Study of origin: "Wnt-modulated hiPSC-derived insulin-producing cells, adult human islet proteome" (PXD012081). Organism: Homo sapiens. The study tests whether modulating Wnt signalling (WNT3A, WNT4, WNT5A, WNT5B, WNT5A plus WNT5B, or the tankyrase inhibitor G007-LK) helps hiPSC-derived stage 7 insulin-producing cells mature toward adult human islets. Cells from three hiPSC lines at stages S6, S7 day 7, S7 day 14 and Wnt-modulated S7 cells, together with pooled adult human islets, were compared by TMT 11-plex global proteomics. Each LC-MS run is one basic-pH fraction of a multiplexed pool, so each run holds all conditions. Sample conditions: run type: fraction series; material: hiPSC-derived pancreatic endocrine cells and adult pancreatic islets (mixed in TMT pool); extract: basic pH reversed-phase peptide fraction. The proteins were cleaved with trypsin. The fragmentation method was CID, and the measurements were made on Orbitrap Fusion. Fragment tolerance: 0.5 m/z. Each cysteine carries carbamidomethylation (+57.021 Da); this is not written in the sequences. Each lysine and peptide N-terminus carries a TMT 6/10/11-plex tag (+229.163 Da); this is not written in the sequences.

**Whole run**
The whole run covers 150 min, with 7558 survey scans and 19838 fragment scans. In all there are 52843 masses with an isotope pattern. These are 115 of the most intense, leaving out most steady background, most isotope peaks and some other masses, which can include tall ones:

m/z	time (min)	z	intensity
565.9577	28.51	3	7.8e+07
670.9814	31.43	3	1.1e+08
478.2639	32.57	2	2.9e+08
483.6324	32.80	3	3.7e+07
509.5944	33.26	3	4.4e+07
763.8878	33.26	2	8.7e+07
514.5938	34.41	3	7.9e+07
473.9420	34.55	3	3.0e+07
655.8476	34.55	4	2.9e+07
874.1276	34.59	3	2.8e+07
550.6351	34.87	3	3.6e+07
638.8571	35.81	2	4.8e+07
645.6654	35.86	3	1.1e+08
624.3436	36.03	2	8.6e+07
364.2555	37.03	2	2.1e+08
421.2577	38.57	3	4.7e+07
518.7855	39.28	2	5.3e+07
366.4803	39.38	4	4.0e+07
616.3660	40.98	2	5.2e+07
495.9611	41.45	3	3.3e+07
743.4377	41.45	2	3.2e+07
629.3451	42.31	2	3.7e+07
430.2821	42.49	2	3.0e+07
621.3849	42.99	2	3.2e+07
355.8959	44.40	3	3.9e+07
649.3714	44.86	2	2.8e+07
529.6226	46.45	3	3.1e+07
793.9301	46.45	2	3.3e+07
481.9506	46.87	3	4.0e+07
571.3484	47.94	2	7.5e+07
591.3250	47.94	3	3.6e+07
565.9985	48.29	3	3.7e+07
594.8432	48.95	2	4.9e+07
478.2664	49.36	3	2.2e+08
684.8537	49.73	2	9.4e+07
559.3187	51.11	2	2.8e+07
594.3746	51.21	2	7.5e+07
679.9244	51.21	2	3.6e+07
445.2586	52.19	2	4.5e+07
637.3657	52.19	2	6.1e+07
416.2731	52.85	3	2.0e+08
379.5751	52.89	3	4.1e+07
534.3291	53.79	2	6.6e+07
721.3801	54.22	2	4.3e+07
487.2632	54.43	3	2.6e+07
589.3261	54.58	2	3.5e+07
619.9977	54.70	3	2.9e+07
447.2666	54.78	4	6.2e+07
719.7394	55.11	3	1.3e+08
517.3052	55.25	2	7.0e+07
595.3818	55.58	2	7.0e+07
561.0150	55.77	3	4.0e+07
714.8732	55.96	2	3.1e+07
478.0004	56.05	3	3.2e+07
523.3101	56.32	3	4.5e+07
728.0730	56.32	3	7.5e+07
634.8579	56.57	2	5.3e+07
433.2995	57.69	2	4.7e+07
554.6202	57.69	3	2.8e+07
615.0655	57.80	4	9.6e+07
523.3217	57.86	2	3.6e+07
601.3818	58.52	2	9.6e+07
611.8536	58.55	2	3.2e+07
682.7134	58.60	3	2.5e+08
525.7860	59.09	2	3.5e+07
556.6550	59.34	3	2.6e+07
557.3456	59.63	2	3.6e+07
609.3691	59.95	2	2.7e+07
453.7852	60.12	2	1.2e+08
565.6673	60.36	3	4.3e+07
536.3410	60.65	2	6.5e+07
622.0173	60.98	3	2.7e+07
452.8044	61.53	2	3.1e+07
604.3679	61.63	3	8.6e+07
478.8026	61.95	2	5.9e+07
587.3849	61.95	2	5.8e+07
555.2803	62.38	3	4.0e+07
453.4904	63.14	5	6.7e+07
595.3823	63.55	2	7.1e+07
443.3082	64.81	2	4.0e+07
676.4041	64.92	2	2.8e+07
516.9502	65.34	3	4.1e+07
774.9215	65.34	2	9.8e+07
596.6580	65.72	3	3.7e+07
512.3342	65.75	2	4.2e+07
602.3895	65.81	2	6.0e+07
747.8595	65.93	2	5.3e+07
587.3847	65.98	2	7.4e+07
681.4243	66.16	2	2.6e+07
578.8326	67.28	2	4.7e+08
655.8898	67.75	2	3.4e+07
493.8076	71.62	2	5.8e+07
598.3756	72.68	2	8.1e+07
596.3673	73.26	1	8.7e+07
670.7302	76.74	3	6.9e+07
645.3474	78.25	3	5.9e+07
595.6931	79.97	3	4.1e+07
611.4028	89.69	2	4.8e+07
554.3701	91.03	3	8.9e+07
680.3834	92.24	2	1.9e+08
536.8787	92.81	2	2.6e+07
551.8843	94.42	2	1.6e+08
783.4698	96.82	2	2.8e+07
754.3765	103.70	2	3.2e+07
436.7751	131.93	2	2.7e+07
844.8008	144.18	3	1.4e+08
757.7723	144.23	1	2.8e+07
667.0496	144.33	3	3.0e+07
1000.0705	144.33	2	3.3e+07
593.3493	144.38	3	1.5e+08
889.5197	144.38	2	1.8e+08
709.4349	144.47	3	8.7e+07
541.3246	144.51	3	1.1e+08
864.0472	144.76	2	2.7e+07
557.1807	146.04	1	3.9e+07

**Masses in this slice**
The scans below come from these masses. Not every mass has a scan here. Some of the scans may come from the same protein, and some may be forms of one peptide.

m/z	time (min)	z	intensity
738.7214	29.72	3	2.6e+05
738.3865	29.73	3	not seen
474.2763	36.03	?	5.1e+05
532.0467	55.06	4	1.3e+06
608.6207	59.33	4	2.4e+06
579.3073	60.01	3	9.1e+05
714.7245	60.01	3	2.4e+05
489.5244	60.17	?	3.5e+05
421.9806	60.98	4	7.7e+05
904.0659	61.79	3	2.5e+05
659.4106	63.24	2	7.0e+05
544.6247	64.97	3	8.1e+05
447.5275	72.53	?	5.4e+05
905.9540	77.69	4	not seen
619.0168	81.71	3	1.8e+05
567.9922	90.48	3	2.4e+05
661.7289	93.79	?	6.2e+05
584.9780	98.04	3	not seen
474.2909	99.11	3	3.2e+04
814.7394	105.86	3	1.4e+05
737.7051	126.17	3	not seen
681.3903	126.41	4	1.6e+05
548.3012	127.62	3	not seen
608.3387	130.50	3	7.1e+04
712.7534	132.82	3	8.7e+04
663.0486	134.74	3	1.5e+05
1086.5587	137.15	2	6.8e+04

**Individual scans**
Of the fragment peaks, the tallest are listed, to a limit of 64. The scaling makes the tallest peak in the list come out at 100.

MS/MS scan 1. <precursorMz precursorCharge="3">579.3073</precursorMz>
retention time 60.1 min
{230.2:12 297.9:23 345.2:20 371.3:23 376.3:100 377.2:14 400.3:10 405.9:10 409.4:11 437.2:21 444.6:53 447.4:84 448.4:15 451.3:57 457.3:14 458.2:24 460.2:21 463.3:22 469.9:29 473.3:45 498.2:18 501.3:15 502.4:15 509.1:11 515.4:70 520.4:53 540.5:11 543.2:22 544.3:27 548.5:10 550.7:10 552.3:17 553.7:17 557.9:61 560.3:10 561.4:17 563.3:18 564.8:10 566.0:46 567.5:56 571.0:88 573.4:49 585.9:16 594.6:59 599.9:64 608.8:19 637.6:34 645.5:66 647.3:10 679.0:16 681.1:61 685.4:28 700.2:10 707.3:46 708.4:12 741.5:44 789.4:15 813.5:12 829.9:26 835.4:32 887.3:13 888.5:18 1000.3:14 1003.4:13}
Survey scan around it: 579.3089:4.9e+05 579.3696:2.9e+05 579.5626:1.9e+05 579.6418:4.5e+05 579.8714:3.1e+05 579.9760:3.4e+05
Assignment: GIGHFCQEMAK, 99%
From: Serine dehydratase-like (SDSL, Q96GA7)
Assignments: 297.9 (b4++), 371.3 (b5++), 376.3 (y1), 377.2 (y1 isotope), 400.3 (b2), 447.4 (y2), 448.4 (y2 isotope), 451.3 (b6++), 457.3 (b3), 498.2 (y6++), 515.4 (b7++), 573.4 (p-H2O+++), 594.6 (b4), 645.5 (b9++), 681.1 (b10++), 707.3 (y4), 708.4 (y4 isotope), 741.5 (b5), 835.4 (y5)

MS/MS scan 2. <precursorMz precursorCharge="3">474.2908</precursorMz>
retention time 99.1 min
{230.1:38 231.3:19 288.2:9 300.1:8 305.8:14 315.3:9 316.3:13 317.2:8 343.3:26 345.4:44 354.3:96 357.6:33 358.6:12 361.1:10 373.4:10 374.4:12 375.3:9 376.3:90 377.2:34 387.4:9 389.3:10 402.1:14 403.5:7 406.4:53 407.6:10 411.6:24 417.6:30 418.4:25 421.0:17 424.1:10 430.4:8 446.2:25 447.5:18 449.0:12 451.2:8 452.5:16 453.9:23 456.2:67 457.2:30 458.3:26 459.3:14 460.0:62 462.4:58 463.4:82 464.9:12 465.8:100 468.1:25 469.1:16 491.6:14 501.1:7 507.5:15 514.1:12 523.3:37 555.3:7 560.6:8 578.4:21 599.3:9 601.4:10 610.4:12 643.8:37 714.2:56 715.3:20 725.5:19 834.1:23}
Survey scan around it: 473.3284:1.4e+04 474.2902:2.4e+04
Assignment: LSRTRDSK, 30% or something unlisted, 70%
Assignments: 315.3 (a1), 343.3 (b1), 376.3 (y1), 430.4 (b2), 463.4 (y2), 523.3 (b7++), 578.4 (y3)

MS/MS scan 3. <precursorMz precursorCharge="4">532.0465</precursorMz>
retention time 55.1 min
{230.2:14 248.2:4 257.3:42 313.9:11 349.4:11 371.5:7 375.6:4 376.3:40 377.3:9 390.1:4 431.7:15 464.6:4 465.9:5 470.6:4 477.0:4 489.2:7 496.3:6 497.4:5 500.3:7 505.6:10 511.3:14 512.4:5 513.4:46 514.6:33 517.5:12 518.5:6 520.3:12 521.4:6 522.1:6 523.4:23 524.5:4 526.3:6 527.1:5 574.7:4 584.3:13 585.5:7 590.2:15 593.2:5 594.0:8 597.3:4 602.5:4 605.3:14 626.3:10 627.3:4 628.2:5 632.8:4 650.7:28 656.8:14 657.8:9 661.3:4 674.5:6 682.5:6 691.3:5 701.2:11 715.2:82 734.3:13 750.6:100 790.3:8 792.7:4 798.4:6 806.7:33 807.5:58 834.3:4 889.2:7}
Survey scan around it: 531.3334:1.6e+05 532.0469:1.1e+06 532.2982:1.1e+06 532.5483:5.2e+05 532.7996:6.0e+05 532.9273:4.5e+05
Assignment: ILEREGEENEALHK, 99%
From: Ubiquitin carboxyl-terminal hydrolase 48 (USP48, Q86UV5)
Assignments: 257.3 (y2++), 313.9 (y3++), 349.4 (y4++), 376.3 (y1), 377.3 (y1 isotope), 496.3 (y2-NH3), 513.4 (y2), 584.3 (b8-H2O++ or b13+++), 626.3 (y3), 627.3 (y3 isotope), 650.7 (b9++), 715.2 (b10++), 750.6 (b11++), 806.7 (b12++)

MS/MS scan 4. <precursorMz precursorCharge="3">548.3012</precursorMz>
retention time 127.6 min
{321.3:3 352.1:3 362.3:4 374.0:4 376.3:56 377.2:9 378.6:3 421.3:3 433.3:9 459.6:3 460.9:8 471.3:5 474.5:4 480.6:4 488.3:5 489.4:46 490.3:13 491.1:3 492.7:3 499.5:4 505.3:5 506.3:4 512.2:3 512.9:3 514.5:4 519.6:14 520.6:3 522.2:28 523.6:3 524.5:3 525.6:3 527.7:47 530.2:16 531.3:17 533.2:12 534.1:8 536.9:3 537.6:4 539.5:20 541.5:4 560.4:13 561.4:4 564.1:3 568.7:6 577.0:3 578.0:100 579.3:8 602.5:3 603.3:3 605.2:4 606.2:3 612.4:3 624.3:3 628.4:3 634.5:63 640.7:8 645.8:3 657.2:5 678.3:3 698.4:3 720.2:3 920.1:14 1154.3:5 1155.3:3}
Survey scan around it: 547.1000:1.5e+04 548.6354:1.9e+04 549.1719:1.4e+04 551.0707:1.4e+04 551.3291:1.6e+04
Assignment: YWPDEYALK, 99%
From: Tyrosine-protein phosphatase non-receptor type 11 (PTPN11, Q06124)
Assignments: 362.3 (y4++), 376.3 (y1), 377.2 (y1 isotope), 471.3 (y2-H2O), 489.4 (y2), 490.3 (y2 isotope), 533.2 (b6-H2O++ or y7++), 560.4 (y3), 561.4 (y3 isotope), 578.0 (b7++), 579.3 (b2), 634.5 (b8++)

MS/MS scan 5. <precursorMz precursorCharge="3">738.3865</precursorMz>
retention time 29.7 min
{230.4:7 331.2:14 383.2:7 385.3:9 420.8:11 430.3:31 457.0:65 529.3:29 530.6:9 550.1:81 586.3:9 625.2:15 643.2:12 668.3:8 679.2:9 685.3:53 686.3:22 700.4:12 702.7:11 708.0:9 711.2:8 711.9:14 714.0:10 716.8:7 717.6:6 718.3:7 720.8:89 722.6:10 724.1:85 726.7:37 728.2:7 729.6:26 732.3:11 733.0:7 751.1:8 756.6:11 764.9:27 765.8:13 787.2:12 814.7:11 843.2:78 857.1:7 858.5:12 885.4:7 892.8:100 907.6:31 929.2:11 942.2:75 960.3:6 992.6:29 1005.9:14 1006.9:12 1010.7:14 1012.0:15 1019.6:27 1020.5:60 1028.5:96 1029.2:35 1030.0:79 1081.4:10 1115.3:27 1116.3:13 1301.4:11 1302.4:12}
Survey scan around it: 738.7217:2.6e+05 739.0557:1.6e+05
Assignment: TVVGGGSAAGEGEARPSTPQR, 99%
From: XK-related protein 4 (XKR4, Q5GH76)
Assignments: 331.2 (b1), 383.2 (y3-NH3), 430.3 (b2), 457.0 (y8++), 529.3 (b3), 550.1 (y10++), 586.3 (b4), 625.2 (b5-H2O), 643.2 (b5 or y12++), 668.3 (y6-NH3), 685.3 (y6), 686.3 (y6 isotope), 700.4 (b6), 714.0 (y14++), 764.9 (b15++), 787.2 (b7), 814.7 (y17++), 843.2 (y18++), 857.1 (b17++), 858.5 (b8), 892.8 (y19++), 907.6 (b18++), 942.2 (y20++)

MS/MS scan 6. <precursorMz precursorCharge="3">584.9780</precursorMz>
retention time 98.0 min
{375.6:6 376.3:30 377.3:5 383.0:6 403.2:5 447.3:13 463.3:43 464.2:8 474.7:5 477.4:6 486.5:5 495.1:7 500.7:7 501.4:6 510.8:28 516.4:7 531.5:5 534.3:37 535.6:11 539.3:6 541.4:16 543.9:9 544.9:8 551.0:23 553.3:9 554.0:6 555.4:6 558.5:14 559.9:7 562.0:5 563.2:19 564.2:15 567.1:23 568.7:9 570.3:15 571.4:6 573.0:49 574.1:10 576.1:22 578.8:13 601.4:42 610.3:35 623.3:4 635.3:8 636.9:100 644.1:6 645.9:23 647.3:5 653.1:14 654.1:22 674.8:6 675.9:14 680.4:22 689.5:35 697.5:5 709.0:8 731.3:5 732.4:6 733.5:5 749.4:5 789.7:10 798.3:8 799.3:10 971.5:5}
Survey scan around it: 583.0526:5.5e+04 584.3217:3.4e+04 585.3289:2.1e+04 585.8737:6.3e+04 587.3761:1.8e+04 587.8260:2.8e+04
Assignment: no confident match

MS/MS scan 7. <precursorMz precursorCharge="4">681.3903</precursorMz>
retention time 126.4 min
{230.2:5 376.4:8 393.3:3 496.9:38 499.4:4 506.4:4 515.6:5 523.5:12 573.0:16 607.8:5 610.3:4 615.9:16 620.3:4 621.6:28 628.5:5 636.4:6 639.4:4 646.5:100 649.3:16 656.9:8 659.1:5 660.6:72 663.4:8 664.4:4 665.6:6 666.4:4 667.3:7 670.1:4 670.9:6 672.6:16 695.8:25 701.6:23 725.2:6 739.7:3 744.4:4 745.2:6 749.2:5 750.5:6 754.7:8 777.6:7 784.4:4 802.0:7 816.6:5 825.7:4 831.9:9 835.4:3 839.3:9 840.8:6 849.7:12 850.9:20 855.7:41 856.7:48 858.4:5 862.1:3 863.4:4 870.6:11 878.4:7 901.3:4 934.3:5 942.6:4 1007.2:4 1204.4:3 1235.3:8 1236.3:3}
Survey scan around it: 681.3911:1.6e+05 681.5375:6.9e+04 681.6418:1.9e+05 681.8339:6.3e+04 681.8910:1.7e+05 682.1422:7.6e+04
Assignment: YIDQEELN[+0.9840]KTKPIWTR, 95%
From: Heat shock protein HSP 90-beta (HSP90AB1, P08238) (or a close relative)
Assignments: 393.3 (b1), 496.9 (y8+++), 506.4 (b2), 515.6 (y6++), 573.0 (y10+++), 615.9 (y11+++), 621.6 (b3), 672.6 (y5), 701.6 (y13+++), 754.7 (b13+++), 849.7 (y10-H2O++)

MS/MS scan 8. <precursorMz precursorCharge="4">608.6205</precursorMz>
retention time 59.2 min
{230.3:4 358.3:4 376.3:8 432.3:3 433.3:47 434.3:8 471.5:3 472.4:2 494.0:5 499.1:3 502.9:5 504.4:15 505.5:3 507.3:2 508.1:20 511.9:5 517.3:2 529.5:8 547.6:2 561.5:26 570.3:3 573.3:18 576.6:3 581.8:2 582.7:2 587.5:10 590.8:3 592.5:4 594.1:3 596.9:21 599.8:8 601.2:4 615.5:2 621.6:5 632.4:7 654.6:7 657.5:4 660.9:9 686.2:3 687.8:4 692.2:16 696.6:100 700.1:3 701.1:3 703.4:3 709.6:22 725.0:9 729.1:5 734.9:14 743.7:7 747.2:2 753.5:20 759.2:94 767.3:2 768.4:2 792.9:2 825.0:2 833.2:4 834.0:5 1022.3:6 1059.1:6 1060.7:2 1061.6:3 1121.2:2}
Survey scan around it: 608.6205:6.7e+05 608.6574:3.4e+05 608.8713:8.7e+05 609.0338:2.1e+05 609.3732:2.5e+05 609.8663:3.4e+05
Assignment: QLVSKPLSSSVSNNKR, 99%
From: YTH domain-containing protein 1 (YTHDC1, Q96MU7)
Assignments: 358.3 (b1), 471.5 (b2), 508.1 (b5++), 570.3 (b3), 657.5 (b4), 660.9 (y10++), 692.2 (y15+++), 700.1 (b9++), 709.6 (y11++), 734.9 (b10-NH3++ or b10-H2O++), 753.5 (b15+++)

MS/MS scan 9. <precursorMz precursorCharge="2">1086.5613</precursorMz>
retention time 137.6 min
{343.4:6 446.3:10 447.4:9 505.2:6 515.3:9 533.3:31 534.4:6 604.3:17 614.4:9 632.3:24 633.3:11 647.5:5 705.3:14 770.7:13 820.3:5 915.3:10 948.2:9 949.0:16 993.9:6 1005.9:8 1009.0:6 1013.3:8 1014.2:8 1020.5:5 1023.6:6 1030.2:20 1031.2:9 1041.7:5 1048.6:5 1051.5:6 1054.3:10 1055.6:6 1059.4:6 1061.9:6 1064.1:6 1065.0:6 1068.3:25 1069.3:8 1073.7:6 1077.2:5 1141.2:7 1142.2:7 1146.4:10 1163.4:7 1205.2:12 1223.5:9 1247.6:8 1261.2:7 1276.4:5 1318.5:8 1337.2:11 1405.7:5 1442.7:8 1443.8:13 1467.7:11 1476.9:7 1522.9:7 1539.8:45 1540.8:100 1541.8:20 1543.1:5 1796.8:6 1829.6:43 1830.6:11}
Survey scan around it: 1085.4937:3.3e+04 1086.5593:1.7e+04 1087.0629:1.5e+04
Assignment: IPQQAELVDEDAMSQIR, 99%
From: Katanin p80 WD40 repeat-containing subunit B1 (KATNB1, Q9BVA0)
Assignments: 705.3 (y6), 820.3 (y7), 915.3 (y16++), 949.0 (y8), 1146.4 (y10-NH3), 1163.4 (y10), 1223.5 (b9), 1276.4 (y11), 1405.7 (y12), 1467.7 (b11), 1829.6 (y16), 1830.6 (y16 isotope)

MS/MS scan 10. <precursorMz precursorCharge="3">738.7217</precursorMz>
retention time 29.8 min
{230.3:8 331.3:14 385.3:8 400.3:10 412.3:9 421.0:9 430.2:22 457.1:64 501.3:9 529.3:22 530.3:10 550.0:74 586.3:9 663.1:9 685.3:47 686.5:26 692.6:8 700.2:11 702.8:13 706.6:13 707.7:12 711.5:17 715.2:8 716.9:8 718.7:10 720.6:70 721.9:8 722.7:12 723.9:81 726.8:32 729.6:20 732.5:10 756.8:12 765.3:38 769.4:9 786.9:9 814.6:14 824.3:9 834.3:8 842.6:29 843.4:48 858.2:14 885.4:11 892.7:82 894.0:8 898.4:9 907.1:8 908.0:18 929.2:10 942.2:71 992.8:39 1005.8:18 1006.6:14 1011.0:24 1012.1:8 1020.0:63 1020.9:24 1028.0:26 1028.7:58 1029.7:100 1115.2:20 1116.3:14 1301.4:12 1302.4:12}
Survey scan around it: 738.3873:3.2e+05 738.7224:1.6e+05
Assignment: TVVGGGSAAGEGEARPSTPQR isolated at M+1, 99%
From: XK-related protein 4 (XKR4, Q5GH76)
Assignments: 331.3 (b1), 400.3 (y3), 430.2 (b2), 457.1 (y8++), 501.3 (y4), 529.3 (b3), 530.3 (b3 isotope), 550.0 (y10++), 586.3 (b4), 685.3 (y6), 686.5 (y6 isotope), 700.2 (b6), 732.5 (p-H2O+++), 765.3 (b15++), 769.4 (b7-H2O), 814.6 (y17++), 892.7 (y19++), 898.4 (b18-H2O++), 942.2 (y20++), 1011.0 (b20-H2O++), 1020.0 (b20++), 1301.4 (b13), 1302.4 (b13 isotope)

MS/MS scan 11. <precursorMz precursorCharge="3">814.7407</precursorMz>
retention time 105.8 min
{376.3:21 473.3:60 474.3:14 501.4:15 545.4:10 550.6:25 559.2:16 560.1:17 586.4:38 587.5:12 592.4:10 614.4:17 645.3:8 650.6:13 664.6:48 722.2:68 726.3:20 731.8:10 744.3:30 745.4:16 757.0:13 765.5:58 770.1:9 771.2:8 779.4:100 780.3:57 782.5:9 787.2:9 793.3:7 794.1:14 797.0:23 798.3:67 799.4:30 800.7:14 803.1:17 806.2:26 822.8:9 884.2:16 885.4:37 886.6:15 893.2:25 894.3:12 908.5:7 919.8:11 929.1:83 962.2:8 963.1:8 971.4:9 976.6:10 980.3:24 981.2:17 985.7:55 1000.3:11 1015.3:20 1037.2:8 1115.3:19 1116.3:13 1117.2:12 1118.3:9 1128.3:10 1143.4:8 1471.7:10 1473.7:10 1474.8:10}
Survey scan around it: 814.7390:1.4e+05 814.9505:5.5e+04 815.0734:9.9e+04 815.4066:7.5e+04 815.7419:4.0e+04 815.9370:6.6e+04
Assignment: not identified

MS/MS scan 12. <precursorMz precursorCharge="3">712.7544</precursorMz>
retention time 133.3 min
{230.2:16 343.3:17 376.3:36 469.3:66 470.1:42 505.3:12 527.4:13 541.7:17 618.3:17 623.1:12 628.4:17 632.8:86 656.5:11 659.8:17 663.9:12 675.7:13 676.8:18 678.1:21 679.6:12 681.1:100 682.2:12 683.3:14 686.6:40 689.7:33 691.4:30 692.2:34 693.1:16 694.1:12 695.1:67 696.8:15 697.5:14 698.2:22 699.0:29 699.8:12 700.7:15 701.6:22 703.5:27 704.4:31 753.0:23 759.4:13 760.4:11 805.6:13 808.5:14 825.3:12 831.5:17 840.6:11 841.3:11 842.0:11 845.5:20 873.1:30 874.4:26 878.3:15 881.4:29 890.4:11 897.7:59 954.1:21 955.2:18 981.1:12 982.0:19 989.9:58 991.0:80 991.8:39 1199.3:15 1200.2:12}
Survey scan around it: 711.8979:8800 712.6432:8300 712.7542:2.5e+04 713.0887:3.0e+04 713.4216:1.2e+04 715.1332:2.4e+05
Assignment: ILATMNPGGDFGKK, 98%
From: Midasin (MDN1, Q9NU22)
Assignments: 343.3 (b1), 376.3 (y1), 469.3 (y4++), 527.4 (b3), 628.4 (b4), 632.8 (y8++), 689.7 (y9++), 759.4 (b5), 805.6 (y11++), 841.3 (y12++), 845.5 (a6), 881.4 (b13++), 897.7 (y13++)

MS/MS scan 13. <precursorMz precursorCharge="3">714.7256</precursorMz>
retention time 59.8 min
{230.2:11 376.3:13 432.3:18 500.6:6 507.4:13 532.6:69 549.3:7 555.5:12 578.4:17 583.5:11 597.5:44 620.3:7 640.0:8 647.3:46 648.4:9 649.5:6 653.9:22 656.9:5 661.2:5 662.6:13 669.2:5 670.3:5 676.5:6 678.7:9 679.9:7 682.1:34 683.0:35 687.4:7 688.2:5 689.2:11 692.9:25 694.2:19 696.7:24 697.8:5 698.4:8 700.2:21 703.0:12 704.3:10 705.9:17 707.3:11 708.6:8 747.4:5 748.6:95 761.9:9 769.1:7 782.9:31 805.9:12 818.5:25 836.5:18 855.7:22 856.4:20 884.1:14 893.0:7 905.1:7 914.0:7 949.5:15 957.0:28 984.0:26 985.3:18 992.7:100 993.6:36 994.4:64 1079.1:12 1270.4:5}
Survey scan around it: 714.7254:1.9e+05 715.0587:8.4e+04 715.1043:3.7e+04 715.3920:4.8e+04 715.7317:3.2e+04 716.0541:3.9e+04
Assignment: SDTSSKEIEEAMK, 99%
From: Serine/arginine-rich splicing factor 11 (SRSF11, Q05519)
Assignments: 376.3 (y1), 432.3 (b2), 507.4 (y2), 532.6 (b6++), 578.4 (y3), 597.5 (b7++), 620.3 (b4), 653.9 (b8++), 707.3 (y4 or b5), 761.9 (y9++), 782.9 (b10++), 805.9 (y10++), 818.5 (b11++ or y5-H2O), 836.5 (y5), 856.4 (y11++), 884.1 (b12++), 949.5 (y6)

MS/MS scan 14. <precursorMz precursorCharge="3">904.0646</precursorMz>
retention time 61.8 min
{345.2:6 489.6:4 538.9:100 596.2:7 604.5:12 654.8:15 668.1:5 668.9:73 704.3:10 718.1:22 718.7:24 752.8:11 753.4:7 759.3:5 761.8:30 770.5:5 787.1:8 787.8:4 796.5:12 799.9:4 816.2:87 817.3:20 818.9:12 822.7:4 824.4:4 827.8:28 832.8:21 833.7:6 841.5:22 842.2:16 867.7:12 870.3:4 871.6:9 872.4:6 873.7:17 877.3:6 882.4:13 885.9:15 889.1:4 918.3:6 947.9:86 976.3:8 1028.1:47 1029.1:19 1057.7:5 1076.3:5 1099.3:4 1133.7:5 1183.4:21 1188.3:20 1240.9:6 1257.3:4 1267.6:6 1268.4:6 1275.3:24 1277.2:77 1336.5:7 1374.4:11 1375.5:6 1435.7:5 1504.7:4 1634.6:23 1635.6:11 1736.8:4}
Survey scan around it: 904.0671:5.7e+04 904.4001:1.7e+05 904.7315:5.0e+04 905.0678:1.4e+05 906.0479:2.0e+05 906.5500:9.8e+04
Assignment: DVKCDMEVSCPDGYTCCR, 99%
From: Progranulin (GRN, P28799)
Assignments: 345.2 (b1), 538.9 (b5++), 596.2 (y4), 604.5 (b6++), 668.9 (b7++), 718.7 (b8++), 752.8 (b9-H2O++ or y12++), 759.3 (y5), 761.8 (b9++), 816.2 (y6), 817.3 (y6 isotope), 832.8 (b10-H2O++), 842.2 (b10++), 947.9 (b12++), 976.3 (b13++), 1028.1 (y8), 1029.1 (y8 isotope), 1076.3 (b5), 1183.4 (y17++), 1188.3 (y9), 1257.3 (y10-H2O), 1275.3 (y10), 1336.5 (b7), 1374.4 (y11), 1375.5 (y11 isotope), 1435.7 (b8), 1504.7 (b9-H2O), 1634.6 (y13), 1635.6 (y13 isotope)

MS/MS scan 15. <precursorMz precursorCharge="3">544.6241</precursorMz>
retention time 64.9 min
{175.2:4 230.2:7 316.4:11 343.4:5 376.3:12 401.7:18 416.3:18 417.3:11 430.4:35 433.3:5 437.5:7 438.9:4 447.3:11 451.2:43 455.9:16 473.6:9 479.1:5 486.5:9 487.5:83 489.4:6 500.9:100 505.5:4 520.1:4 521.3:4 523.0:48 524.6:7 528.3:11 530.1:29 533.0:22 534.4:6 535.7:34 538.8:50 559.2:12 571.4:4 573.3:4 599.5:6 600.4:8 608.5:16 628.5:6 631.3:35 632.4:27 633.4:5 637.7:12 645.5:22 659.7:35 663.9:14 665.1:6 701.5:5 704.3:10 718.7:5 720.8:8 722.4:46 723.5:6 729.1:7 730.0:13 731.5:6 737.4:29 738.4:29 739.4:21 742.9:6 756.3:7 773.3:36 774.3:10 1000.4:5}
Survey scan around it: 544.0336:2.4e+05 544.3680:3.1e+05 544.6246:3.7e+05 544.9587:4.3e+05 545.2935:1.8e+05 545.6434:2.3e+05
Assignment: ELSYHNLELER, 99%
From: Protein GREB1 (GREB1, Q4ZG55) (or a close relative)
Assignments: 175.2 (y1), 430.4 (b5++), 455.9 (y7++), 487.5 (b6++), 528.3 (y4-H2O or y8-H2O++), 538.8 (p-H2O+++), 559.2 (b3), 608.5 (b8++), 637.7 (y10++), 704.3 (b4-H2O), 722.4 (b4), 723.5 (b4 isotope), 773.3 (y6), 774.3 (y6 isotope)

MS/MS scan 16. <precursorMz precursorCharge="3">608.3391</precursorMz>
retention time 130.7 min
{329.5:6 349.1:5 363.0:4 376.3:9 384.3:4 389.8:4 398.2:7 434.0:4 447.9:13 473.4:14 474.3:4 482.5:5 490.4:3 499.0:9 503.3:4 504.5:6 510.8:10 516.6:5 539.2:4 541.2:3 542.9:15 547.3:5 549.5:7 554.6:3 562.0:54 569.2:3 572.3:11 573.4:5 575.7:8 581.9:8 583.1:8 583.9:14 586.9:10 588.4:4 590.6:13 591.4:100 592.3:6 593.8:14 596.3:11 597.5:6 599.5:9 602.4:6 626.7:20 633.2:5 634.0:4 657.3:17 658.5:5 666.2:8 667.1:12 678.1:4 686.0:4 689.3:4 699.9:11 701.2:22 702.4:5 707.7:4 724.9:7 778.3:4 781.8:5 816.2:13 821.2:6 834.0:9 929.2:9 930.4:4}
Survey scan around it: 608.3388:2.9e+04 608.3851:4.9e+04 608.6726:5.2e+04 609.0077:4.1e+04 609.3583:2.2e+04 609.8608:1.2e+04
Assignment: RIPQAVIDEFYSR, 99%
From: V-type proton ATPase subunit B, kidney isoform (ATP6V1B1, P15313)
Assignments: 447.9 (b6++), 562.0 (b8++), 572.3 (y4), 573.4 (y4 isotope), 596.3 (b3), 626.7 (b9++), 699.9 (b10++), 701.2 (y5), 702.4 (y5 isotope), 816.2 (y6), 929.2 (y7), 930.4 (y7 isotope)

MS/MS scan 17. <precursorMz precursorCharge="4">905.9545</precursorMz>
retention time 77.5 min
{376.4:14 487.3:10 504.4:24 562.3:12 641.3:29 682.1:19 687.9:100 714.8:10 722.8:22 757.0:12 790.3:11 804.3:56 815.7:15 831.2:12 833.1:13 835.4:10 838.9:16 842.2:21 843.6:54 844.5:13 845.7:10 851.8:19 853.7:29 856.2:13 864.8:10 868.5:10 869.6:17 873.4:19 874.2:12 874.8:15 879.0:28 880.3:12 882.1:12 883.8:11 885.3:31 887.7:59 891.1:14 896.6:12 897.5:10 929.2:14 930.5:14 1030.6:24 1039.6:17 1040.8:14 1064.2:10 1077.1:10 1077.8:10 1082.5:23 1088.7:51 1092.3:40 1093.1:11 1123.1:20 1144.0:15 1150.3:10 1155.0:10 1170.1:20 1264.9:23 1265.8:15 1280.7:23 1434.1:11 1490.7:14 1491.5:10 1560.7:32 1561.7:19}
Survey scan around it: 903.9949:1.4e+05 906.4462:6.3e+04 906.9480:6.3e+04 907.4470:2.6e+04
Assignment: GMFYNSYPQQDGKSDGTETSTNLHQK, 90%
From: Prolyl endopeptidase (PREP, P48147)
Assignments: 376.4 (y1), 487.3 (y2-NH3), 504.4 (y2), 641.3 (y3), 687.9 (y15+++), 842.2 (b5), 868.5 (y5), 1088.7 (y16++), 1092.3 (b7), 1093.1 (b7 isotope), 1434.1 (b22++), 1490.7 (b23++), 1560.7 (b11), 1561.7 (b11 isotope)

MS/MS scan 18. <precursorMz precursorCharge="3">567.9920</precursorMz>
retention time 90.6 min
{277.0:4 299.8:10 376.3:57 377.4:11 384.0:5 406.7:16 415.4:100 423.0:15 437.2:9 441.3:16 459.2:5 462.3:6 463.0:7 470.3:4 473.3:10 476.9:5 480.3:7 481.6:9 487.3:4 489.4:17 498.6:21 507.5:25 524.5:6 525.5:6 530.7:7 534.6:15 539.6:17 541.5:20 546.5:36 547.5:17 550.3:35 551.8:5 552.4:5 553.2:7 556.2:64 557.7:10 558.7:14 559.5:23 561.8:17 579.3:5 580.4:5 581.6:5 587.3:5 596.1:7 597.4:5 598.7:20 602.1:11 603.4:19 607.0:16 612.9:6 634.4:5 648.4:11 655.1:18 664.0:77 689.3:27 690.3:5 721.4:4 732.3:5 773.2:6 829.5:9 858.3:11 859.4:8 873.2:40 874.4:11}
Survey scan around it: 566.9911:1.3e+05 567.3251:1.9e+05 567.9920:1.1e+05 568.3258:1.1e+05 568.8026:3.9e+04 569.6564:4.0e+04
Assignment: IMQSPSPENLK, 99%
From: Midasin (MDN1, Q9NU22)
Assignments: 376.3 (y1), 377.4 (y1 isotope), 415.4 (y5++), 437.2 (b6++), 489.4 (y2), 507.5 (y7++), 550.3 (b8++), 603.4 (y3), 664.0 (b10++), 689.3 (b4), 690.3 (b4 isotope), 829.5 (y5), 873.2 (b6)

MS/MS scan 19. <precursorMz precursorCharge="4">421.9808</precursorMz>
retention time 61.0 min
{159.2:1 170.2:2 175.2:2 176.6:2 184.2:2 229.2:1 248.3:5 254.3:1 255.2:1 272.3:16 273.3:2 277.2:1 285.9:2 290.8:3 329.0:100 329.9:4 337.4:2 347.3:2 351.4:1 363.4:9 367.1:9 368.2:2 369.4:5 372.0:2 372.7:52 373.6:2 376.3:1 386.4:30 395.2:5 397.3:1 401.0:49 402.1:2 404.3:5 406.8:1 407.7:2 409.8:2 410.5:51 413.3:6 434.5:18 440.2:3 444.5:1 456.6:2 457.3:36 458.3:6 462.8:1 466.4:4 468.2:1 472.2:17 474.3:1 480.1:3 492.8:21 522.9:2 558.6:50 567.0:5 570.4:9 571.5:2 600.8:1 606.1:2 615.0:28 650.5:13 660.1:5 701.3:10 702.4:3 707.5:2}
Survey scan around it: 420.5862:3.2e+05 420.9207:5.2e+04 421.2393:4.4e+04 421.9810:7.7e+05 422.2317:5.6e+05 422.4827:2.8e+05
Assignment: NLLSCVQEIHSR, 35% or something unlisted, 65%
From: Midasin (MDN1, Q9NU22), if the peptide is right
Assignments: 175.2 (y1), 372.7 (y9+++), 410.5 (y10+++), 440.2 (b2-NH3), 457.3 (b2), 458.3 (b2 isotope), 558.6 (y9++), 570.4 (b3), 571.5 (b3 isotope), 615.0 (y10++)

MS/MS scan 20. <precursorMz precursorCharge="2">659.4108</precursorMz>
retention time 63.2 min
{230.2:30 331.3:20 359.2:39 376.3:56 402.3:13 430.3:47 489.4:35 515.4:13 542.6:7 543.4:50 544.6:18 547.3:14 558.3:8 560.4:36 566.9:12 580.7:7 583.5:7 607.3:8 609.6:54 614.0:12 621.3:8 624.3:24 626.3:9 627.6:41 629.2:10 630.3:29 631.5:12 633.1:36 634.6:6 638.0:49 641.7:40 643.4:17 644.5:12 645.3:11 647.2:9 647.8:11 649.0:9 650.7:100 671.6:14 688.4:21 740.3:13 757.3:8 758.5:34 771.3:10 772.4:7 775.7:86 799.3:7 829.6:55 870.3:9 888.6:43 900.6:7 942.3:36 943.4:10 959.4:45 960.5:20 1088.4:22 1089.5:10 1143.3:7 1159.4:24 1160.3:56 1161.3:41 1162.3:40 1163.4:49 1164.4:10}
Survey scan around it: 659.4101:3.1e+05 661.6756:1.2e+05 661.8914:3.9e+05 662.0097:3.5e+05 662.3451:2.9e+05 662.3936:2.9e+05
Assignment: EALSQALK, 99%
From: Nuclear exosome regulator NRDE2 (NRDE2, Q9H7Z3)
Assignments: 331.3 (a1), 359.2 (b1), 376.3 (y1), 402.3 (a2), 430.3 (b2), 489.4 (y2), 515.4 (a3), 542.6 (y3-H2O), 543.4 (b3), 560.4 (y3), 630.3 (b4), 631.5 (b4 isotope), 650.7 (p-H2O++), 688.4 (y4), 757.3 (y5-H2O), 758.5 (b5), 775.7 (y5), 829.6 (b6), 888.6 (y6), 959.4 (y7), 960.5 (y7 isotope)

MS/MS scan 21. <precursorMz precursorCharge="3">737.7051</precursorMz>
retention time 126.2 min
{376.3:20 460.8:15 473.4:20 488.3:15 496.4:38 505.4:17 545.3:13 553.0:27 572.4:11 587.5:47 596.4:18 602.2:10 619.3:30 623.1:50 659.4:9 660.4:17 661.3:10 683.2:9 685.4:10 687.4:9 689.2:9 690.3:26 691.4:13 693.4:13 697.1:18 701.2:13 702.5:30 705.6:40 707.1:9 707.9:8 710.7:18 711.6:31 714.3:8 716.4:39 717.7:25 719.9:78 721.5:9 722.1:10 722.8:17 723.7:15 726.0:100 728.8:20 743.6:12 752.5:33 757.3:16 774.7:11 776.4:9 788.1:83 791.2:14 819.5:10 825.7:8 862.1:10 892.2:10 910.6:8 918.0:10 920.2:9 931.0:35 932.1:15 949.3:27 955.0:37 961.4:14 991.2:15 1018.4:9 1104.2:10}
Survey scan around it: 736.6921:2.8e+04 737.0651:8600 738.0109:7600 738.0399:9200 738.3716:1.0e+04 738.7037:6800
Assignment: NNIADYALSAGTTAMNAQR, 99%
From: Midasin (MDN1, Q9NU22)
Assignments: 488.3 (y4), 587.5 (b9-H2O++), 596.4 (b9++), 619.3 (y5), 623.1 (b10-H2O++), 660.4 (b11++), 690.3 (y6), 691.4 (y6 isotope), 752.5 (b13-H2O++), 757.3 (b5), 788.1 (b14-H2O++), 791.2 (y7), 892.2 (y8), 949.3 (y9), 955.0 (b17++)

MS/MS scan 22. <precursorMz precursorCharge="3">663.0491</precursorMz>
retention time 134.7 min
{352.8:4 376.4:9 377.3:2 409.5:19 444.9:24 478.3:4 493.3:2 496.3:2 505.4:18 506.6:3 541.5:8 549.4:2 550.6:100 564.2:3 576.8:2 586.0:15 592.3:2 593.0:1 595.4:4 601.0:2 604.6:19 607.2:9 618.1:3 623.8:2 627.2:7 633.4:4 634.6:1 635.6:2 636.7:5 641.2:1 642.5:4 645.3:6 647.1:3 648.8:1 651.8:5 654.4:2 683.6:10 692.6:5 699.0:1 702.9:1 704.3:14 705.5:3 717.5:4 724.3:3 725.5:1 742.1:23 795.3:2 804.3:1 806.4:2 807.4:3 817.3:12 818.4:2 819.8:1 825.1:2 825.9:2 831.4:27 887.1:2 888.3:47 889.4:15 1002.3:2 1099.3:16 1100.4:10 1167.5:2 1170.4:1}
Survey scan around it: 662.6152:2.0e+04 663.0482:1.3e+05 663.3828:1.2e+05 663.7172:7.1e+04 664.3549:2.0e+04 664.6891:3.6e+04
Assignment: SMGGAAIAPPTSLVEK, 99%
From: Splicing factor 45 (RBM17, Q96I25)
Assignments: 376.4 (y1), 377.3 (y1 isotope), 409.5 (b7++), 444.9 (b8++), 505.4 (y2 or b3), 550.6 (y8++), 586.0 (y9++), 604.6 (y3), 633.4 (b5), 642.5 (y10++), 683.6 (b13-H2O++), 692.6 (b13++), 704.3 (b6), 705.5 (b6 isotope), 717.5 (y4), 742.1 (y13++ or b14++), 806.4 (b15++), 817.3 (b7), 818.4 (b7 isotope), 888.3 (b8), 889.4 (b8 isotope)

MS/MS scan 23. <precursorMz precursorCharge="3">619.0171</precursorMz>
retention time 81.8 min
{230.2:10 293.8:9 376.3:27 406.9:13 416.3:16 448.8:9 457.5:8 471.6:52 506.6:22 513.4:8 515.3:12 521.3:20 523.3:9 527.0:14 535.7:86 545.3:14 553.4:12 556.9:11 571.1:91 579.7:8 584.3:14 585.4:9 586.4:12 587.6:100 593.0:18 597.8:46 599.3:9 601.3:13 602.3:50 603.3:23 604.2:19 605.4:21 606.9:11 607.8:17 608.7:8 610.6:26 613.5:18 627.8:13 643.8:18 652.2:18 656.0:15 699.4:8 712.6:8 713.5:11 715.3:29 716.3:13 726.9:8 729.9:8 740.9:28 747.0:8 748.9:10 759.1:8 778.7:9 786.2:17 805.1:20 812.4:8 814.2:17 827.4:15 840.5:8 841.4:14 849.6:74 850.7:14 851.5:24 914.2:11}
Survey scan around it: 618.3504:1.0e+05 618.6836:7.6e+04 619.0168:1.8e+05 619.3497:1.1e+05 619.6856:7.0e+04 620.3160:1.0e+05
Assignment: RAELLEQALGNAQGR, 99%
From: Angiomotin-like protein 2 (AMOTL2, Q9Y2J4)
Assignments: 293.8 (b3++), 406.9 (b5++), 471.6 (b6++), 535.7 (b7++), 545.3 (y5), 571.1 (b8++), 586.4 (b3), 602.3 (y6), 603.3 (y6 isotope), 656.0 (b10++), 699.4 (b4), 715.3 (y7), 716.3 (y7 isotope), 786.2 (y8), 812.4 (b5 or b13++)

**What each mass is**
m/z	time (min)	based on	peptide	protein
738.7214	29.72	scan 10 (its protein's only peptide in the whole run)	TVVGGGSAAGEGEARPSTPQR isolated at M+1	XKR4 (rests on one peptide)
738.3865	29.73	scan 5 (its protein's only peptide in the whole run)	TVVGGGSAAGEGEARPSTPQR	XKR4 (rests on one peptide)
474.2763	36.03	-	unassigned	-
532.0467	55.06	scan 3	ILEREGEENEALHK	USP48
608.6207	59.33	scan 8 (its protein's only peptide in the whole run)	QLVSKPLSSSVSNNKR	YTHDC1 (rests on one peptide)
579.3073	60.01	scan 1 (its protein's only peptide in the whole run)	GIGHFCQEMAK	SDSL (rests on one peptide)
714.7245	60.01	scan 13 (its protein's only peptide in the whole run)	SDTSSKEIEEAMK	SRSF11 (rests on one peptide)
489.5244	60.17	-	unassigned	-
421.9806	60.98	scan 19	NLLSCVQEIHSR (only a guess)	MDN1, if the peptide is right
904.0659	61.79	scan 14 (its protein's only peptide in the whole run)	DVKCDMEVSCPDGYTCCR	GRN (rests on one peptide)
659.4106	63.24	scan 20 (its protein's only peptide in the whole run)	EALSQALK	NRDE2 (rests on one peptide)
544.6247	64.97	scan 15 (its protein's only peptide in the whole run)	ELSYHNLELER	GREB1 (or a close relative) (rests on one peptide)
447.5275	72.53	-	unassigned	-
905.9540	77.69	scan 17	GMFYNSYPQQDGKSDGTETSTNLHQK	PREP
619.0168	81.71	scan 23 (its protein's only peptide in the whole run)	RAELLEQALGNAQGR	AMOTL2 (rests on one peptide)
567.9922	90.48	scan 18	IMQSPSPENLK	MDN1
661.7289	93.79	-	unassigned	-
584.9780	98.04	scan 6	unassigned	-
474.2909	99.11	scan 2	LSRTRDSK (only a guess)	-
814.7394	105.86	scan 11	unassigned	-
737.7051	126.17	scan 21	NNIADYALSAGTTAMNAQR	MDN1
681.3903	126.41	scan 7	YIDQEELN[+0.9840]KTKPIWTR	HSP90AB1 (or a close relative)
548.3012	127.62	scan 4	YWPDEYALK	PTPN11
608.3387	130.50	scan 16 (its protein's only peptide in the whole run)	RIPQAVIDEFYSR	ATP6V1B1 (rests on one peptide)
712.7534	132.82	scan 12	ILATMNPGGDFGKK	MDN1
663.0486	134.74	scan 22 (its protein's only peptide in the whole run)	SMGGAAIAPPTSLVEK	RBM17 (rests on one peptide)
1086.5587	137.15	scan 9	IPQQAELVDEDAMSQIR	KATNB1

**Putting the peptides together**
- Scans 12, 18 and 21: 3 peptides of Midasin (MDN1, Q9NU22). These scans cover residues 1517-1530, 1720-1738 and 2489-2499 of its 5596 residues. Scan 19 may belong here too.